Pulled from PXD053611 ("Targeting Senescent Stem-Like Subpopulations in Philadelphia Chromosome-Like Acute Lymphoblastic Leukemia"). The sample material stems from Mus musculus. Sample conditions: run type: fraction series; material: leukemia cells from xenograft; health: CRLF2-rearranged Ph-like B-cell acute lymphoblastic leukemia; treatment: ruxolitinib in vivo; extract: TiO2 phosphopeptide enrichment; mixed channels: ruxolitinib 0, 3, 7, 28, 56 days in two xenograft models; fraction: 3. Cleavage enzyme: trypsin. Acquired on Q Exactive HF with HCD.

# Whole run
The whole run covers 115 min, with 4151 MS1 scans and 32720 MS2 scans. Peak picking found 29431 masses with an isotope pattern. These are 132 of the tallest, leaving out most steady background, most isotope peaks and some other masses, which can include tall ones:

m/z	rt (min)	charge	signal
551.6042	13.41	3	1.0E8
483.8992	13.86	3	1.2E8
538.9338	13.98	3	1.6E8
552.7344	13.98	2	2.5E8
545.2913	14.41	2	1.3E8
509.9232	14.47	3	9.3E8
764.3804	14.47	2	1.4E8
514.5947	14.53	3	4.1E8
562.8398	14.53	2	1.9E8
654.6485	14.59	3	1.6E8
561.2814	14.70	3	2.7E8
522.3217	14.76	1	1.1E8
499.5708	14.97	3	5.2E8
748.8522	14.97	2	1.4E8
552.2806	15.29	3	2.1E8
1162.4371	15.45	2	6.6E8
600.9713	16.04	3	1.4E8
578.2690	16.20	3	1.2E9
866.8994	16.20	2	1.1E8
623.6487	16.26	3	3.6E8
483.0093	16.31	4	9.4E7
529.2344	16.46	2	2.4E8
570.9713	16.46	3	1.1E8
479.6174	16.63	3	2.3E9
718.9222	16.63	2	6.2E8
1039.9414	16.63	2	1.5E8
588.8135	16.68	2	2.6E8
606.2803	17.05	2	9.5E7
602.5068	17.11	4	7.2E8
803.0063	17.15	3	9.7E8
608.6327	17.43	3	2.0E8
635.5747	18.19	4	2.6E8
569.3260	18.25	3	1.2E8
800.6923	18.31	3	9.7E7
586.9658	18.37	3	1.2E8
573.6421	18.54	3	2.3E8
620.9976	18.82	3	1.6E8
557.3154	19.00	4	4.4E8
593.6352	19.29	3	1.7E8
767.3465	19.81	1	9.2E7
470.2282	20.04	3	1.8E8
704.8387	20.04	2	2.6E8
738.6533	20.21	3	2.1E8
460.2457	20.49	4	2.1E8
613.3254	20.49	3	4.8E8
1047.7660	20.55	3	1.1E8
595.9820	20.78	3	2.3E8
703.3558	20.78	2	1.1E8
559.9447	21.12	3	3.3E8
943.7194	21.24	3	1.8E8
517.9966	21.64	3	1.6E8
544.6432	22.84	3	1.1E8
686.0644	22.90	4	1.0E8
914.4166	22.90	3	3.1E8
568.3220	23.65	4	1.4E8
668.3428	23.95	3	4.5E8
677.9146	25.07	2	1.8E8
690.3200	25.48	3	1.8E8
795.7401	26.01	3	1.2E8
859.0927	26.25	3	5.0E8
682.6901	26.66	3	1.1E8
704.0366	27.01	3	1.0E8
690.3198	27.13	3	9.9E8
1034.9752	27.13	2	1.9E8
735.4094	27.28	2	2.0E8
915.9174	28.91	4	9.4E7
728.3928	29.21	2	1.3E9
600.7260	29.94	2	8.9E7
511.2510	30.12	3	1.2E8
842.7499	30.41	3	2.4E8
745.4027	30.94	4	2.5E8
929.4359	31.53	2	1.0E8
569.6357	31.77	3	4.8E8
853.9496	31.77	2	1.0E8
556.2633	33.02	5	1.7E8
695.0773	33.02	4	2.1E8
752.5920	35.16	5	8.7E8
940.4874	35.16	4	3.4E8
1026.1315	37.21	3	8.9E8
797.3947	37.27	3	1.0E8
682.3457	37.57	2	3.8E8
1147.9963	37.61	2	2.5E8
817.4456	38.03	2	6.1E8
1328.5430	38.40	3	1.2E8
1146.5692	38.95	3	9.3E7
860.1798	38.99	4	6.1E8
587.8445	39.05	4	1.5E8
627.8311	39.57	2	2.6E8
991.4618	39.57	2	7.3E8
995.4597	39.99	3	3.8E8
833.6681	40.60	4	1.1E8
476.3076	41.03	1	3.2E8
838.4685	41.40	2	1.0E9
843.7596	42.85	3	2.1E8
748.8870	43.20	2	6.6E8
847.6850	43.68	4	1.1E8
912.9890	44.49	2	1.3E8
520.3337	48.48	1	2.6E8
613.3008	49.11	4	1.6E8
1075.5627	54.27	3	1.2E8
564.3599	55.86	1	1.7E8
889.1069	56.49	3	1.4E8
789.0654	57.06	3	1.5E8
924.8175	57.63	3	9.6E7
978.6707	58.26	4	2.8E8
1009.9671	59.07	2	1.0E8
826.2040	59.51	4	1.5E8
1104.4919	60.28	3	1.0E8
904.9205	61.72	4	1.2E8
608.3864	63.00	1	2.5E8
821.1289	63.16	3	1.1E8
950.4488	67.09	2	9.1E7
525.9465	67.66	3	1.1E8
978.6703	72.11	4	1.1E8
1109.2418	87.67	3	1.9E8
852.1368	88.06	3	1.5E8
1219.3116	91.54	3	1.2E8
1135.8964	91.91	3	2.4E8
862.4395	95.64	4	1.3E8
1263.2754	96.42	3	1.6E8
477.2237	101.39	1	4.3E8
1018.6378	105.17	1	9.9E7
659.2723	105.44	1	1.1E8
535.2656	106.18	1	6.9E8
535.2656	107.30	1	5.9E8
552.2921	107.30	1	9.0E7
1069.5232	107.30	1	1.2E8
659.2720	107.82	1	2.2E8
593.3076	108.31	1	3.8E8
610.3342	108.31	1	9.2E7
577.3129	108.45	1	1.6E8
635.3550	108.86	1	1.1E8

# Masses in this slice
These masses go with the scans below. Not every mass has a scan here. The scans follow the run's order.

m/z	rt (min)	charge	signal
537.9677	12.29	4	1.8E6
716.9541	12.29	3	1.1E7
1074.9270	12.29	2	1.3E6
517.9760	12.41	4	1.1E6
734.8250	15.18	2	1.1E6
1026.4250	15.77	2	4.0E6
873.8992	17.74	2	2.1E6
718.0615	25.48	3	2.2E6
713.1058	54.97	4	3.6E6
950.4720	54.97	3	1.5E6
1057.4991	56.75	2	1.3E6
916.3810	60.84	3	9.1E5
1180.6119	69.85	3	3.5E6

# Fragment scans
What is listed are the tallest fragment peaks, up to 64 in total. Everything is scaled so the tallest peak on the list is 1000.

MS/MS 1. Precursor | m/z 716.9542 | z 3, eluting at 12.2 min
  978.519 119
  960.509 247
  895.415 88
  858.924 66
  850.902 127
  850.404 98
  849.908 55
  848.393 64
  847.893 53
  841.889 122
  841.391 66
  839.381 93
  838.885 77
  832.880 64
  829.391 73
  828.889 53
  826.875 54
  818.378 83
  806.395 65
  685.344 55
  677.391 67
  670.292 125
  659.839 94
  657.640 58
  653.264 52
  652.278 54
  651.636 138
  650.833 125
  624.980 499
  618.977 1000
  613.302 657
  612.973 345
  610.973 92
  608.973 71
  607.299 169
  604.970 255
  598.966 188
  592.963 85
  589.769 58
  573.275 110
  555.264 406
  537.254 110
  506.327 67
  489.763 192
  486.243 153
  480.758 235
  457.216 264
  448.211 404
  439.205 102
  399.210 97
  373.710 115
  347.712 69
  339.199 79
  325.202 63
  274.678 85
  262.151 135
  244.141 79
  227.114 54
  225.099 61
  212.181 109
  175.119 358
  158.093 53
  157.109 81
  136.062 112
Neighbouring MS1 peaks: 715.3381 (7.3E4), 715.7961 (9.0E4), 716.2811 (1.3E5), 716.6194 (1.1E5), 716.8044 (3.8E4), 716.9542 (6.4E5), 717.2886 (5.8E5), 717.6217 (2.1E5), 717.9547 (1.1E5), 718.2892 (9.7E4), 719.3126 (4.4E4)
Candidate: (tmtpro)-SRES(ph)VDS(ph)RDS(ph)SHSR [90%]
Ions assigned:
m/z 157.11: y1-H2O
m/z 158.09: y1-NH3
m/z 175.12: y1
m/z 244.14: y2-H2O
m/z 262.15: y2
m/z 274.68: b2++
m/z 339.20: b3++
m/z 373.71: b4-H3PO4++
m/z 399.21: y3
m/z 480.76: b6-H3PO4++
m/z 486.24: y4
m/z 555.26: y5-H3PO4
m/z 670.29: y6-H3PO4
m/z 677.39: b3
m/z 960.51: b6-H3PO4

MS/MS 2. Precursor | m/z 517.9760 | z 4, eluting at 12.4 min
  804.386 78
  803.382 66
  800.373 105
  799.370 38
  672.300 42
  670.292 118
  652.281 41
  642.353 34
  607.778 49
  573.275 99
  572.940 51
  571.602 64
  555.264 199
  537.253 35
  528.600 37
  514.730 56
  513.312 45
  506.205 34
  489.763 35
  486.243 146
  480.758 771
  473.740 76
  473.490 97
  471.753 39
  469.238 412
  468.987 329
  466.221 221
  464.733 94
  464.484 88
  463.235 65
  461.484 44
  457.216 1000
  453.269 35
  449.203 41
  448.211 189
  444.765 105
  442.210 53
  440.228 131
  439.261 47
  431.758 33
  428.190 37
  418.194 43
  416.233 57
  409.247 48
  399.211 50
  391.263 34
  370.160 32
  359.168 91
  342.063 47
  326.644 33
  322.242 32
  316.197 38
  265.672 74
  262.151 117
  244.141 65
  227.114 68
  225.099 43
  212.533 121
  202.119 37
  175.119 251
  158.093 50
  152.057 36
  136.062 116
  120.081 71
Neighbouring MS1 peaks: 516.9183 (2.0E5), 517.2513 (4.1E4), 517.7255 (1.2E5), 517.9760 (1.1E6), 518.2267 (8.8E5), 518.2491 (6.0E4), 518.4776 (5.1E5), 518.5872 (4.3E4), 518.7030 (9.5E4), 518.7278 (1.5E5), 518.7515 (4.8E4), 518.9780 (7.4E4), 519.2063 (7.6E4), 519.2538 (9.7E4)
Against scan 1, this peptide measures about 79.97 Da lighter. Shared peaks include scan 1's y1, y2, y3 and y4.
Candidate: (tmtpro)-S(ph)RESVDSRDS(ph)SHSR [55%]; or (tmtpro)-S(ph)RESVDS(ph)RDSSHSR [35%]
Ions assigned, assuming the first:
m/z 158.09: y1-NH3
m/z 175.12: y1
m/z 225.10: SH internal
m/z 244.14: y2-H2O
m/z 262.15: y2
m/z 265.67: b2-H3PO4++
m/z 359.17: DSR internal
m/z 399.21: y3
m/z 457.22: y8-H3PO4++
m/z 480.76: b6-H3PO4++
m/z 486.24: y4
m/z 506.21: y8++
m/z 514.73: y9-H3PO4++
m/z 555.26: y5-H3PO4
m/z 607.78: y11-H3PO4++
m/z 670.29: y6-H3PO4
m/z 672.30: y12-H3PO4++

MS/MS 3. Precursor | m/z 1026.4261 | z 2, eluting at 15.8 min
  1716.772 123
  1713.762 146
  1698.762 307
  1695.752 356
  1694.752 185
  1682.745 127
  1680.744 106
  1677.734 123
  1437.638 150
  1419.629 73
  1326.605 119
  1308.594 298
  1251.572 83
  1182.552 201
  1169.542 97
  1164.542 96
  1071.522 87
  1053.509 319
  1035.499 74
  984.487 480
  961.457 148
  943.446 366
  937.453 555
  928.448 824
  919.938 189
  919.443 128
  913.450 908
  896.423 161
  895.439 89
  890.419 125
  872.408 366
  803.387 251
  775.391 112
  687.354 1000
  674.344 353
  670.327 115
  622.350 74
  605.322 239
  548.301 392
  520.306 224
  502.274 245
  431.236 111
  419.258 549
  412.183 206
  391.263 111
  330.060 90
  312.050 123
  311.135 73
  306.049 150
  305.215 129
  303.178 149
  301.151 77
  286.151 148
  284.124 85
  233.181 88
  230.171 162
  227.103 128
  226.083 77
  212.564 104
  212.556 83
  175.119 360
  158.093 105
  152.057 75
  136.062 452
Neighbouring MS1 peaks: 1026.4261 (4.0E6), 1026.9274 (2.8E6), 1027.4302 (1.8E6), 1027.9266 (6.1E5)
Candidate: (tmtpro)-NEGS(ph)ES(ph)APEGQAQQR [99%]
Ions assigned:
m/z 158.09: y1-NH3
m/z 175.12: y1
m/z 227.10: PE internal
m/z 284.12: PEG internal
m/z 286.15: y2-NH3
m/z 303.18: y2
m/z 305.22: tag ion
m/z 391.26: a1
m/z 412.18: PEGQ internal
m/z 419.26: b1
m/z 431.24: y3
m/z 502.27: y4
m/z 520.31: a2
m/z 548.30: b2
m/z 605.32: b3
m/z 670.33: y6-NH3
m/z 674.34: b4-H3PO4
m/z 687.35: y6
m/z 803.39: b5-H3PO4
m/z 895.44: y8-H2O
m/z 896.42: y8-NH3
m/z 913.45: y8
m/z 984.49: y9
m/z 1053.51: y10-H3PO4
m/z 1182.55: y11-H3PO4

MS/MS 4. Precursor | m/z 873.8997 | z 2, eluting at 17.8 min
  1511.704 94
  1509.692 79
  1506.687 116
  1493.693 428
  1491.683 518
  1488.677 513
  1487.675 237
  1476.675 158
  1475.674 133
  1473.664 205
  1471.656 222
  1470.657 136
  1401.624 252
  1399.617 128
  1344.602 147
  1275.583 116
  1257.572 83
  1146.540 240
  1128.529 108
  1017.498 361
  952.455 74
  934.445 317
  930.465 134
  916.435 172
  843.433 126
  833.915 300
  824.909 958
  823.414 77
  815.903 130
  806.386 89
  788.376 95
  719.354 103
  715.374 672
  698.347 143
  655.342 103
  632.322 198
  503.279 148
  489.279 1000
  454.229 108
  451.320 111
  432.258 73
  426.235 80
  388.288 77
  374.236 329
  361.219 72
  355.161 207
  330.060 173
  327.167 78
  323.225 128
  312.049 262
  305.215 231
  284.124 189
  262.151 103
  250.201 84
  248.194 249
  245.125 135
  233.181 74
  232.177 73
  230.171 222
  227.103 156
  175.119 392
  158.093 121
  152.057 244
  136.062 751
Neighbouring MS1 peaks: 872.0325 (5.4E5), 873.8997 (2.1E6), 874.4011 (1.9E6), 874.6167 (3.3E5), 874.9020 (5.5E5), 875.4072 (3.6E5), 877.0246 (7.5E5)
Candidate: (tmtpro)-S(ph)EESSQPEGAVSR [99%]
Ions assigned:
m/z 158.09: y1-NH3
m/z 175.12: y1
m/z 227.10: PE internal
m/z 245.13: y2-NH3
m/z 262.15: y2
m/z 284.12: PEG internal
m/z 305.22: tag ion
m/z 355.16: QPE internal
m/z 361.22: y3
m/z 432.26: y4
m/z 454.23: PEGAV internal
m/z 489.28: y5
m/z 503.28: b2-H3PO4
m/z 632.32: b3-H3PO4
m/z 698.35: y7-NH3
m/z 715.37: y7
m/z 719.35: b4-H3PO4
m/z 806.39: b5-H3PO4
m/z 824.91: parent-H3PO4++
m/z 843.43: y8
m/z 930.47: y9
m/z 934.45: b6-H3PO4
m/z 1017.50: y10
m/z 1128.53: y11-H2O
m/z 1146.54: y11
m/z 1257.57: y12-H2O
m/z 1275.58: y12

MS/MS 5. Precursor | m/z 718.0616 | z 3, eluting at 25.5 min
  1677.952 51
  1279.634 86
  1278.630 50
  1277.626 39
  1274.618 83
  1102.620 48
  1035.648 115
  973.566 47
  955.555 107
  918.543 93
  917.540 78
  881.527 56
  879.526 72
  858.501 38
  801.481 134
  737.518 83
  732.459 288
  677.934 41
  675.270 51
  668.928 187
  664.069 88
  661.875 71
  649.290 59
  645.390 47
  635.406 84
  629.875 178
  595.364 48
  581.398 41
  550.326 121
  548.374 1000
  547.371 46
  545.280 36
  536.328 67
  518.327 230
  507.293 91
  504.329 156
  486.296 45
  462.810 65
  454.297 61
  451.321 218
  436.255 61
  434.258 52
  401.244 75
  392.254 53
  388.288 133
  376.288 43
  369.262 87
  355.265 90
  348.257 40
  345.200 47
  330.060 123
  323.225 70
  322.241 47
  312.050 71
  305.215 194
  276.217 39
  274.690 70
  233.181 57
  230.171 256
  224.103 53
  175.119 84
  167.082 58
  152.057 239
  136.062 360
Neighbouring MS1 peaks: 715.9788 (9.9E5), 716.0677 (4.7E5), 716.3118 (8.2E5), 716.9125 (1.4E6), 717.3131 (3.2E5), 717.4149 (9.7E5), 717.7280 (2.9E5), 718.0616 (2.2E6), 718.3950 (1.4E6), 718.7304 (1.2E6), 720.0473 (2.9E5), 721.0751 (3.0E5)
Candidate: (tmtpro)-K(tmtpro)M(ox)SQPGS(ph)PSPK(tmtpro) [99%]
Ions assigned:
m/z 274.69: y2++
m/z 305.22: tag ion
m/z 369.26: b1++
m/z 401.24: y5-H3PO4++
m/z 451.32: y1
m/z 486.30: b3++
m/z 548.37: y2
m/z 550.33: b4++
m/z 635.41: y3
m/z 661.88: b7-H3PO4++
m/z 732.46: y4
m/z 737.52: b1
m/z 801.48: y5-H3PO4
m/z 858.50: y6-H3PO4
m/z 955.56: y7-H3PO4
m/z 1035.65: b4-CH4SO

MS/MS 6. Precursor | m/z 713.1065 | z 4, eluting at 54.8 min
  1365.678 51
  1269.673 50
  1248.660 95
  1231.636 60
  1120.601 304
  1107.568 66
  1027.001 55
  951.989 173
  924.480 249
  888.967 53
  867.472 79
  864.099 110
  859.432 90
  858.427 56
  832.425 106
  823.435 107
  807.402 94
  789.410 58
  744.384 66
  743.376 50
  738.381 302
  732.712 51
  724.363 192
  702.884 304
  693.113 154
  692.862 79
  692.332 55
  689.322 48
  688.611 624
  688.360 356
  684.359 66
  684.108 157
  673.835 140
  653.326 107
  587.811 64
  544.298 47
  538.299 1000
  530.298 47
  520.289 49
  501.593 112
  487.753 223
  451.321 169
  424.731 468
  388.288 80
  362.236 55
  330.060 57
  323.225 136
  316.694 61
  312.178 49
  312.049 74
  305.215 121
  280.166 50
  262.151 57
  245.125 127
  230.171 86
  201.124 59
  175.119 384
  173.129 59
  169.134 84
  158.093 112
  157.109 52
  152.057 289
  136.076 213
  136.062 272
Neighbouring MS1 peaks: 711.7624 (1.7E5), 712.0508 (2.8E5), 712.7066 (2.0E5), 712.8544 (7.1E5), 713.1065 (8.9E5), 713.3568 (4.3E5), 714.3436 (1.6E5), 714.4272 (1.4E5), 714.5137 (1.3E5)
Candidate: (tmtpro)-GNRTDGS(ph)ISGDRQPVTVADYISR as its M+1 isotope [98%]
Ions assigned:
m/z 136.08: Imm-Y
m/z 157.11: y1-H2O
m/z 158.09: y1-NH3
m/z 173.13: IS-CO internal
m/z 175.12: y1
m/z 201.12: IS internal
m/z 245.13: y2-NH3
m/z 262.15: y2
m/z 305.22: tag ion
m/z 316.69: b3++
m/z 362.24: b1
m/z 424.73: b5++
m/z 487.75: b7-H3PO4++
m/z 520.29: y4-H2O
m/z 538.30: y4
m/z 544.30: b8-H3PO4++
m/z 587.81: b9-H3PO4++
m/z 653.33: y5
m/z 673.84: b11-H3PO4++
m/z 688.36: parent-H3PO4++++
m/z 688.61: parent-H3PO4++++ isotope
m/z 702.88: y12++
m/z 724.36: y6
m/z 823.44: y7
m/z 832.43: y15++
m/z 888.97: y16++
m/z 924.48: y8
m/z 951.99: y18-H3PO4++
m/z 1120.60: y10
m/z 1231.64: b10-H3PO4
m/z 1248.66: y11

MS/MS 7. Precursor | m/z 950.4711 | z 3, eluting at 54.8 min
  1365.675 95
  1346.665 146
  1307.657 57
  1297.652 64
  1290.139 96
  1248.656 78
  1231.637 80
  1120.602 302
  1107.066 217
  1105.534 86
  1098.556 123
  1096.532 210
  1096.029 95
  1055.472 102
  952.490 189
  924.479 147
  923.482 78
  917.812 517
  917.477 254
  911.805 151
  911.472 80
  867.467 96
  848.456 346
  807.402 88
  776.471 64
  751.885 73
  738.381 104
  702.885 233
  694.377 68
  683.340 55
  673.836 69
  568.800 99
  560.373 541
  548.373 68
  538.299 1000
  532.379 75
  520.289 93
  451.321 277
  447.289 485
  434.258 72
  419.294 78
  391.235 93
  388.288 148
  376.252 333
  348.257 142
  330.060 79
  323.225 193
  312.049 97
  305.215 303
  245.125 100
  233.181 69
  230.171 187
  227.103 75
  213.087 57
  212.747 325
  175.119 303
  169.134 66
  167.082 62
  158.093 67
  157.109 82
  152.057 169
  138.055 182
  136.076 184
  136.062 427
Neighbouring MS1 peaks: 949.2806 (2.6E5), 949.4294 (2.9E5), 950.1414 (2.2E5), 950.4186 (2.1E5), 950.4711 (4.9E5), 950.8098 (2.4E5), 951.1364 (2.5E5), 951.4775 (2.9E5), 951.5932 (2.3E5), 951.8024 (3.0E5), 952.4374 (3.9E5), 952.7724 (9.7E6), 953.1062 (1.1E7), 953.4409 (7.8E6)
Candidate: (tmtpro)-GNRTDGS(ph)ISGDRQPVTVADYISR as its M+1 isotope [55%]; or (tmtpro)-GNRTDGSIS(ph)GDRQPVTVADYISR as its M+1 isotope [30%]
Ions assigned, assuming the first:
m/z 136.08: Imm-Y
m/z 157.11: y1-H2O
m/z 158.09: y1-NH3
m/z 175.12: y1
m/z 245.13: y2-NH3
m/z 305.22: tag ion
m/z 520.29: y4-H2O
m/z 538.30: y4
m/z 673.84: b11-H3PO4++
m/z 694.38: y12-NH3++
m/z 702.89: y12++
m/z 751.89: b12-H3PO4++
m/z 848.46: b5
m/z 917.48: parent-H3PO4+++
m/z 917.81: parent-H3PO4+++ isotope
m/z 923.48: y17-H3PO4++
m/z 924.48: y8
m/z 1107.07: b19-H3PO4++
m/z 1120.60: y10
m/z 1231.64: b10-H3PO4
m/z 1248.66: y11
m/z 1346.67: b11-H3PO4

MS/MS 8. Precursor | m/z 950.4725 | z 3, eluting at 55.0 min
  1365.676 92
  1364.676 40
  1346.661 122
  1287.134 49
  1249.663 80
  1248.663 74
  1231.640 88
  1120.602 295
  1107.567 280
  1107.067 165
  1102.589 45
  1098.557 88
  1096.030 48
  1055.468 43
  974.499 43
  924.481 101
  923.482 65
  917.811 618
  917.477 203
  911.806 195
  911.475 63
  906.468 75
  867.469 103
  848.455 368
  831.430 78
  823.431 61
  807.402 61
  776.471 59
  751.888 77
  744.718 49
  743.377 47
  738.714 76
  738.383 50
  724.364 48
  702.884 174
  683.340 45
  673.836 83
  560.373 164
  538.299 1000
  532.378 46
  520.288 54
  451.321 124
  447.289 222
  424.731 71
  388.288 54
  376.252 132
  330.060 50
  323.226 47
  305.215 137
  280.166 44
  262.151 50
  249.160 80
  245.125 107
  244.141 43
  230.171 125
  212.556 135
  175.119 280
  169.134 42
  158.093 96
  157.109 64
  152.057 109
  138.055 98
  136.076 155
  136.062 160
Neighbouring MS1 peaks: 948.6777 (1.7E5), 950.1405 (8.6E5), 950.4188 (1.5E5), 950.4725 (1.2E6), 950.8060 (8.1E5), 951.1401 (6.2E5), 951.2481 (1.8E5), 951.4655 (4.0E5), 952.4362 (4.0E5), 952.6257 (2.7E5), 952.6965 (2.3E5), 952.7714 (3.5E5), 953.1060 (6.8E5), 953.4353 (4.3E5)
Candidate: (tmtpro)-GNRTDGS(ph)ISGDRQPVTVADYISR as its M+1 isotope [60%]; or (tmtpro)-GNRTDGSIS(ph)GDRQPVTVADYISR as its M+1 isotope [40%]
Ions assigned, assuming the first:
m/z 136.08: Imm-Y
m/z 157.11: y1-H2O
m/z 158.09: y1-NH3
m/z 175.12: y1
m/z 244.14: y2-H2O
m/z 245.13: y2-NH3
m/z 262.15: y2
m/z 305.22: tag ion
m/z 424.73: b5++
m/z 520.29: y4-H2O
m/z 538.30: y4
m/z 673.84: b11-H3PO4++
m/z 702.88: y12++
m/z 724.36: y6
m/z 751.89: b12-H3PO4++
m/z 823.43: y7
m/z 831.43: b5-NH3
m/z 848.46: b5
m/z 906.47: y8-H2O
m/z 917.48: parent-H3PO4+++
m/z 917.81: parent-H3PO4+++ isotope
m/z 923.48: y17-H3PO4++
m/z 924.48: y8
m/z 974.50: b7-H3PO4
m/z 1102.59: y10-H2O
m/z 1107.07: b19-H3PO4++
m/z 1107.57: b19-H3PO4++ isotope
m/z 1120.60: y10
m/z 1231.64: b10-H3PO4
m/z 1248.66: y11
m/z 1249.66: y11 isotope
m/z 1346.66: b11-H3PO4

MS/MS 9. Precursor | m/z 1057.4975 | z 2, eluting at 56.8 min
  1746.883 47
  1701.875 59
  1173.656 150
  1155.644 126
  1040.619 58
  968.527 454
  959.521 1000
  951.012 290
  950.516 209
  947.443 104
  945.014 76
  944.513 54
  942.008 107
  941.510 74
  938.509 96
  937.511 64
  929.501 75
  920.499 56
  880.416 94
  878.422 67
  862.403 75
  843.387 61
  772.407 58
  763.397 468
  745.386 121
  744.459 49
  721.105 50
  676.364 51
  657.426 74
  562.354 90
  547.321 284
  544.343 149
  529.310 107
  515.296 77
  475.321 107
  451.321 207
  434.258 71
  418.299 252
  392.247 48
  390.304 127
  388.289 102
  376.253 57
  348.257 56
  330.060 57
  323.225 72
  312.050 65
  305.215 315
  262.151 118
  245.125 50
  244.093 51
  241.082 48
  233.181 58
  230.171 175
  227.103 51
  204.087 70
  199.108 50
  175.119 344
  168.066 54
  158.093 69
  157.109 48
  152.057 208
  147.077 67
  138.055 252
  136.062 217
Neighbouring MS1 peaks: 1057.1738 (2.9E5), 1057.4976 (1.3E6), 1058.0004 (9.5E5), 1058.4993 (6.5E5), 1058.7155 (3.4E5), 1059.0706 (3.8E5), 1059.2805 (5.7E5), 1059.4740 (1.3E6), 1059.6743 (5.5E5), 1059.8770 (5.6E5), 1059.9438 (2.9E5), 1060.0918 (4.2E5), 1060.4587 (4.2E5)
Candidate: (tmtpro)-LGSLS(ph)ARS(ph)DSEATISR [55%]; or (tmtpro)-LGSLS(ph)ARSDS(ph)EATISR [20%]; or (tmtpro)-LGS(ph)LSARS(ph)DSEATISR [15%]; or (tmtpro)-LGS(ph)LSARSDS(ph)EATISR [5%]
Ions assigned, assuming the first:
m/z 157.11: y1-H2O
m/z 158.09: y1-NH3
m/z 175.12: y1
m/z 245.13: y2-NH3
m/z 262.15: y2
m/z 305.22: tag ion
m/z 390.30: a1
m/z 418.30: b1
m/z 475.32: b2
m/z 529.31: y5-H2O
m/z 544.34: b3-H2O
m/z 547.32: y5
m/z 562.35: b3
m/z 657.43: b4-H2O
m/z 676.36: y6
m/z 744.46: b5-H3PO4
m/z 745.39: y7-H2O
m/z 763.40: y7
m/z 878.42: y8
m/z 947.44: y9-H3PO4

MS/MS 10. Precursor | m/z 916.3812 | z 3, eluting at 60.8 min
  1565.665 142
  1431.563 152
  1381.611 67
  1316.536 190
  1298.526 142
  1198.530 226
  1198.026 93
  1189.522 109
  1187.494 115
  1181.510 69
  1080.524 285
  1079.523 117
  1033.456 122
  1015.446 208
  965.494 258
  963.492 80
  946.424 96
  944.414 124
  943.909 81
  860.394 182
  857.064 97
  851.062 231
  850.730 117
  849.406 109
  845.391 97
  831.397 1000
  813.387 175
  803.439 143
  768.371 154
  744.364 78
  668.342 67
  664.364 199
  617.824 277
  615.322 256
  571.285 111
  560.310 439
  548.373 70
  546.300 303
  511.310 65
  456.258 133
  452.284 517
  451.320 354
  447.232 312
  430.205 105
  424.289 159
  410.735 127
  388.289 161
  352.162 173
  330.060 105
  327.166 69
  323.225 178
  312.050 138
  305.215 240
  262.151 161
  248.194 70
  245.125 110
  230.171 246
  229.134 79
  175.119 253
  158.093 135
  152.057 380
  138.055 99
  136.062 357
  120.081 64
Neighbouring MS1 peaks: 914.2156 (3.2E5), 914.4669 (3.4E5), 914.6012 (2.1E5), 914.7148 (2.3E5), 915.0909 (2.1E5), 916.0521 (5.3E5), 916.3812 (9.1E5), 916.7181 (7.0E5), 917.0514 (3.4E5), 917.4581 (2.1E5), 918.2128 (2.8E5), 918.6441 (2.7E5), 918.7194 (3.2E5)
Candidate: (tmtpro)-FPDRLADDEGDS(ph)DSES(ph)VGQSR as its M+1 isotope [95%]
Ions assigned:
m/z 120.08: Imm-F
m/z 158.09: y1-NH3
m/z 175.12: y1
m/z 245.13: y2-NH3
m/z 262.15: y2
m/z 305.22: tag ion
m/z 410.74: b4++
m/z 424.29: a1
m/z 430.21: y4-NH3
m/z 447.23: y4
m/z 452.28: b1
m/z 456.26: DRLA internal
m/z 546.30: y5
m/z 560.31: b7++
m/z 615.32: y6-H3PO4
m/z 617.82: b8++
m/z 664.36: b3
m/z 744.36: y7-H3PO4
m/z 768.37: b11++
m/z 803.44: b4-NH3
m/z 831.40: y8-H3PO4
m/z 860.39: b13-H3PO4++
m/z 946.42: y9-H3PO4

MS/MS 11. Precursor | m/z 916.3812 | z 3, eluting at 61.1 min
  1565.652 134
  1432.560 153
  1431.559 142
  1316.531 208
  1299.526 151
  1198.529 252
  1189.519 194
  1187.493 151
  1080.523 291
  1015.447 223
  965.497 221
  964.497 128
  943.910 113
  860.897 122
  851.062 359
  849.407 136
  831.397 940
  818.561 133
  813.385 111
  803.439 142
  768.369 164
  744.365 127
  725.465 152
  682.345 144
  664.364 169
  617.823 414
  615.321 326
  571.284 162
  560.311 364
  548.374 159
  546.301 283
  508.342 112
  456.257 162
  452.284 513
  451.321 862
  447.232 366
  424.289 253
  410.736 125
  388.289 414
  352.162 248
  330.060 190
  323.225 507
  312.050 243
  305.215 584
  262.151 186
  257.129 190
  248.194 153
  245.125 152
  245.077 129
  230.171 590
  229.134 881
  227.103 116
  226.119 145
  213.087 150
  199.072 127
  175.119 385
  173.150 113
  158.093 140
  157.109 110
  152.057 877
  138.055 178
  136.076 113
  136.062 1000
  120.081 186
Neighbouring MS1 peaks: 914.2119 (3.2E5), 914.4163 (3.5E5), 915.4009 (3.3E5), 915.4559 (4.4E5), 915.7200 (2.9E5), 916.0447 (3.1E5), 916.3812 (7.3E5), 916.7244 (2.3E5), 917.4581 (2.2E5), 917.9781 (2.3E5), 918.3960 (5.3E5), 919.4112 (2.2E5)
Candidate: (tmtpro)-FPDRLADDEGDS(ph)DSES(ph)VGQSR as its M+1 isotope [90%]
Ions assigned:
m/z 120.08: Imm-F
m/z 157.11: y1-H2O
m/z 158.09: y1-NH3
m/z 175.12: y1
m/z 245.13: y2-NH3
m/z 262.15: y2
m/z 305.22: tag ion
m/z 410.74: b4++
m/z 424.29: a1
m/z 447.23: y4
m/z 452.28: b1
m/z 456.26: DRLA internal
m/z 546.30: y5
m/z 560.31: b7++
m/z 615.32: y6-H3PO4
m/z 617.82: b8++
m/z 664.36: b3
m/z 682.35: b9++
m/z 744.37: y7-H3PO4
m/z 768.37: b11++
m/z 803.44: b4-NH3
m/z 831.40: y8-H3PO4

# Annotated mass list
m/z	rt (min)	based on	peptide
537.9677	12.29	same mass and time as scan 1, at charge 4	(tmtpro)-SRES(ph)VDS(ph)RDS(ph)SHSR
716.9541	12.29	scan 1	(tmtpro)-SRES(ph)VDS(ph)RDS(ph)SHSR
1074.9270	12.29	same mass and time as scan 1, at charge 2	(tmtpro)-SRES(ph)VDS(ph)RDS(ph)SHSR
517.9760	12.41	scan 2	(tmtpro)-S(ph)RESVDSRDS(ph)SHSR (site uncertain)
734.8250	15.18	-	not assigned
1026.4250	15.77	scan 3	(tmtpro)-NEGS(ph)ES(ph)APEGQAQQR
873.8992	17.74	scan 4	(tmtpro)-S(ph)EESSQPEGAVSR
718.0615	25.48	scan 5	(tmtpro)-K(tmtpro)M(ox)SQPGS(ph)PSPK(tmtpro)
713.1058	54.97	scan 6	(tmtpro)-GNRTDGS(ph)ISGDRQPVTVADYISR as its M+1 isotope
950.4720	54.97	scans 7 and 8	(tmtpro)-GNRTDGS(ph)ISGDRQPVTVADYISR as its M+1 isotope (site uncertain)
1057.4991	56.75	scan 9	(tmtpro)-LGSLS(ph)ARS(ph)DSEATISR (site uncertain)
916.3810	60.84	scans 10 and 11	(tmtpro)-FPDRLADDEGDS(ph)DSES(ph)VGQSR as its M+1 isotope
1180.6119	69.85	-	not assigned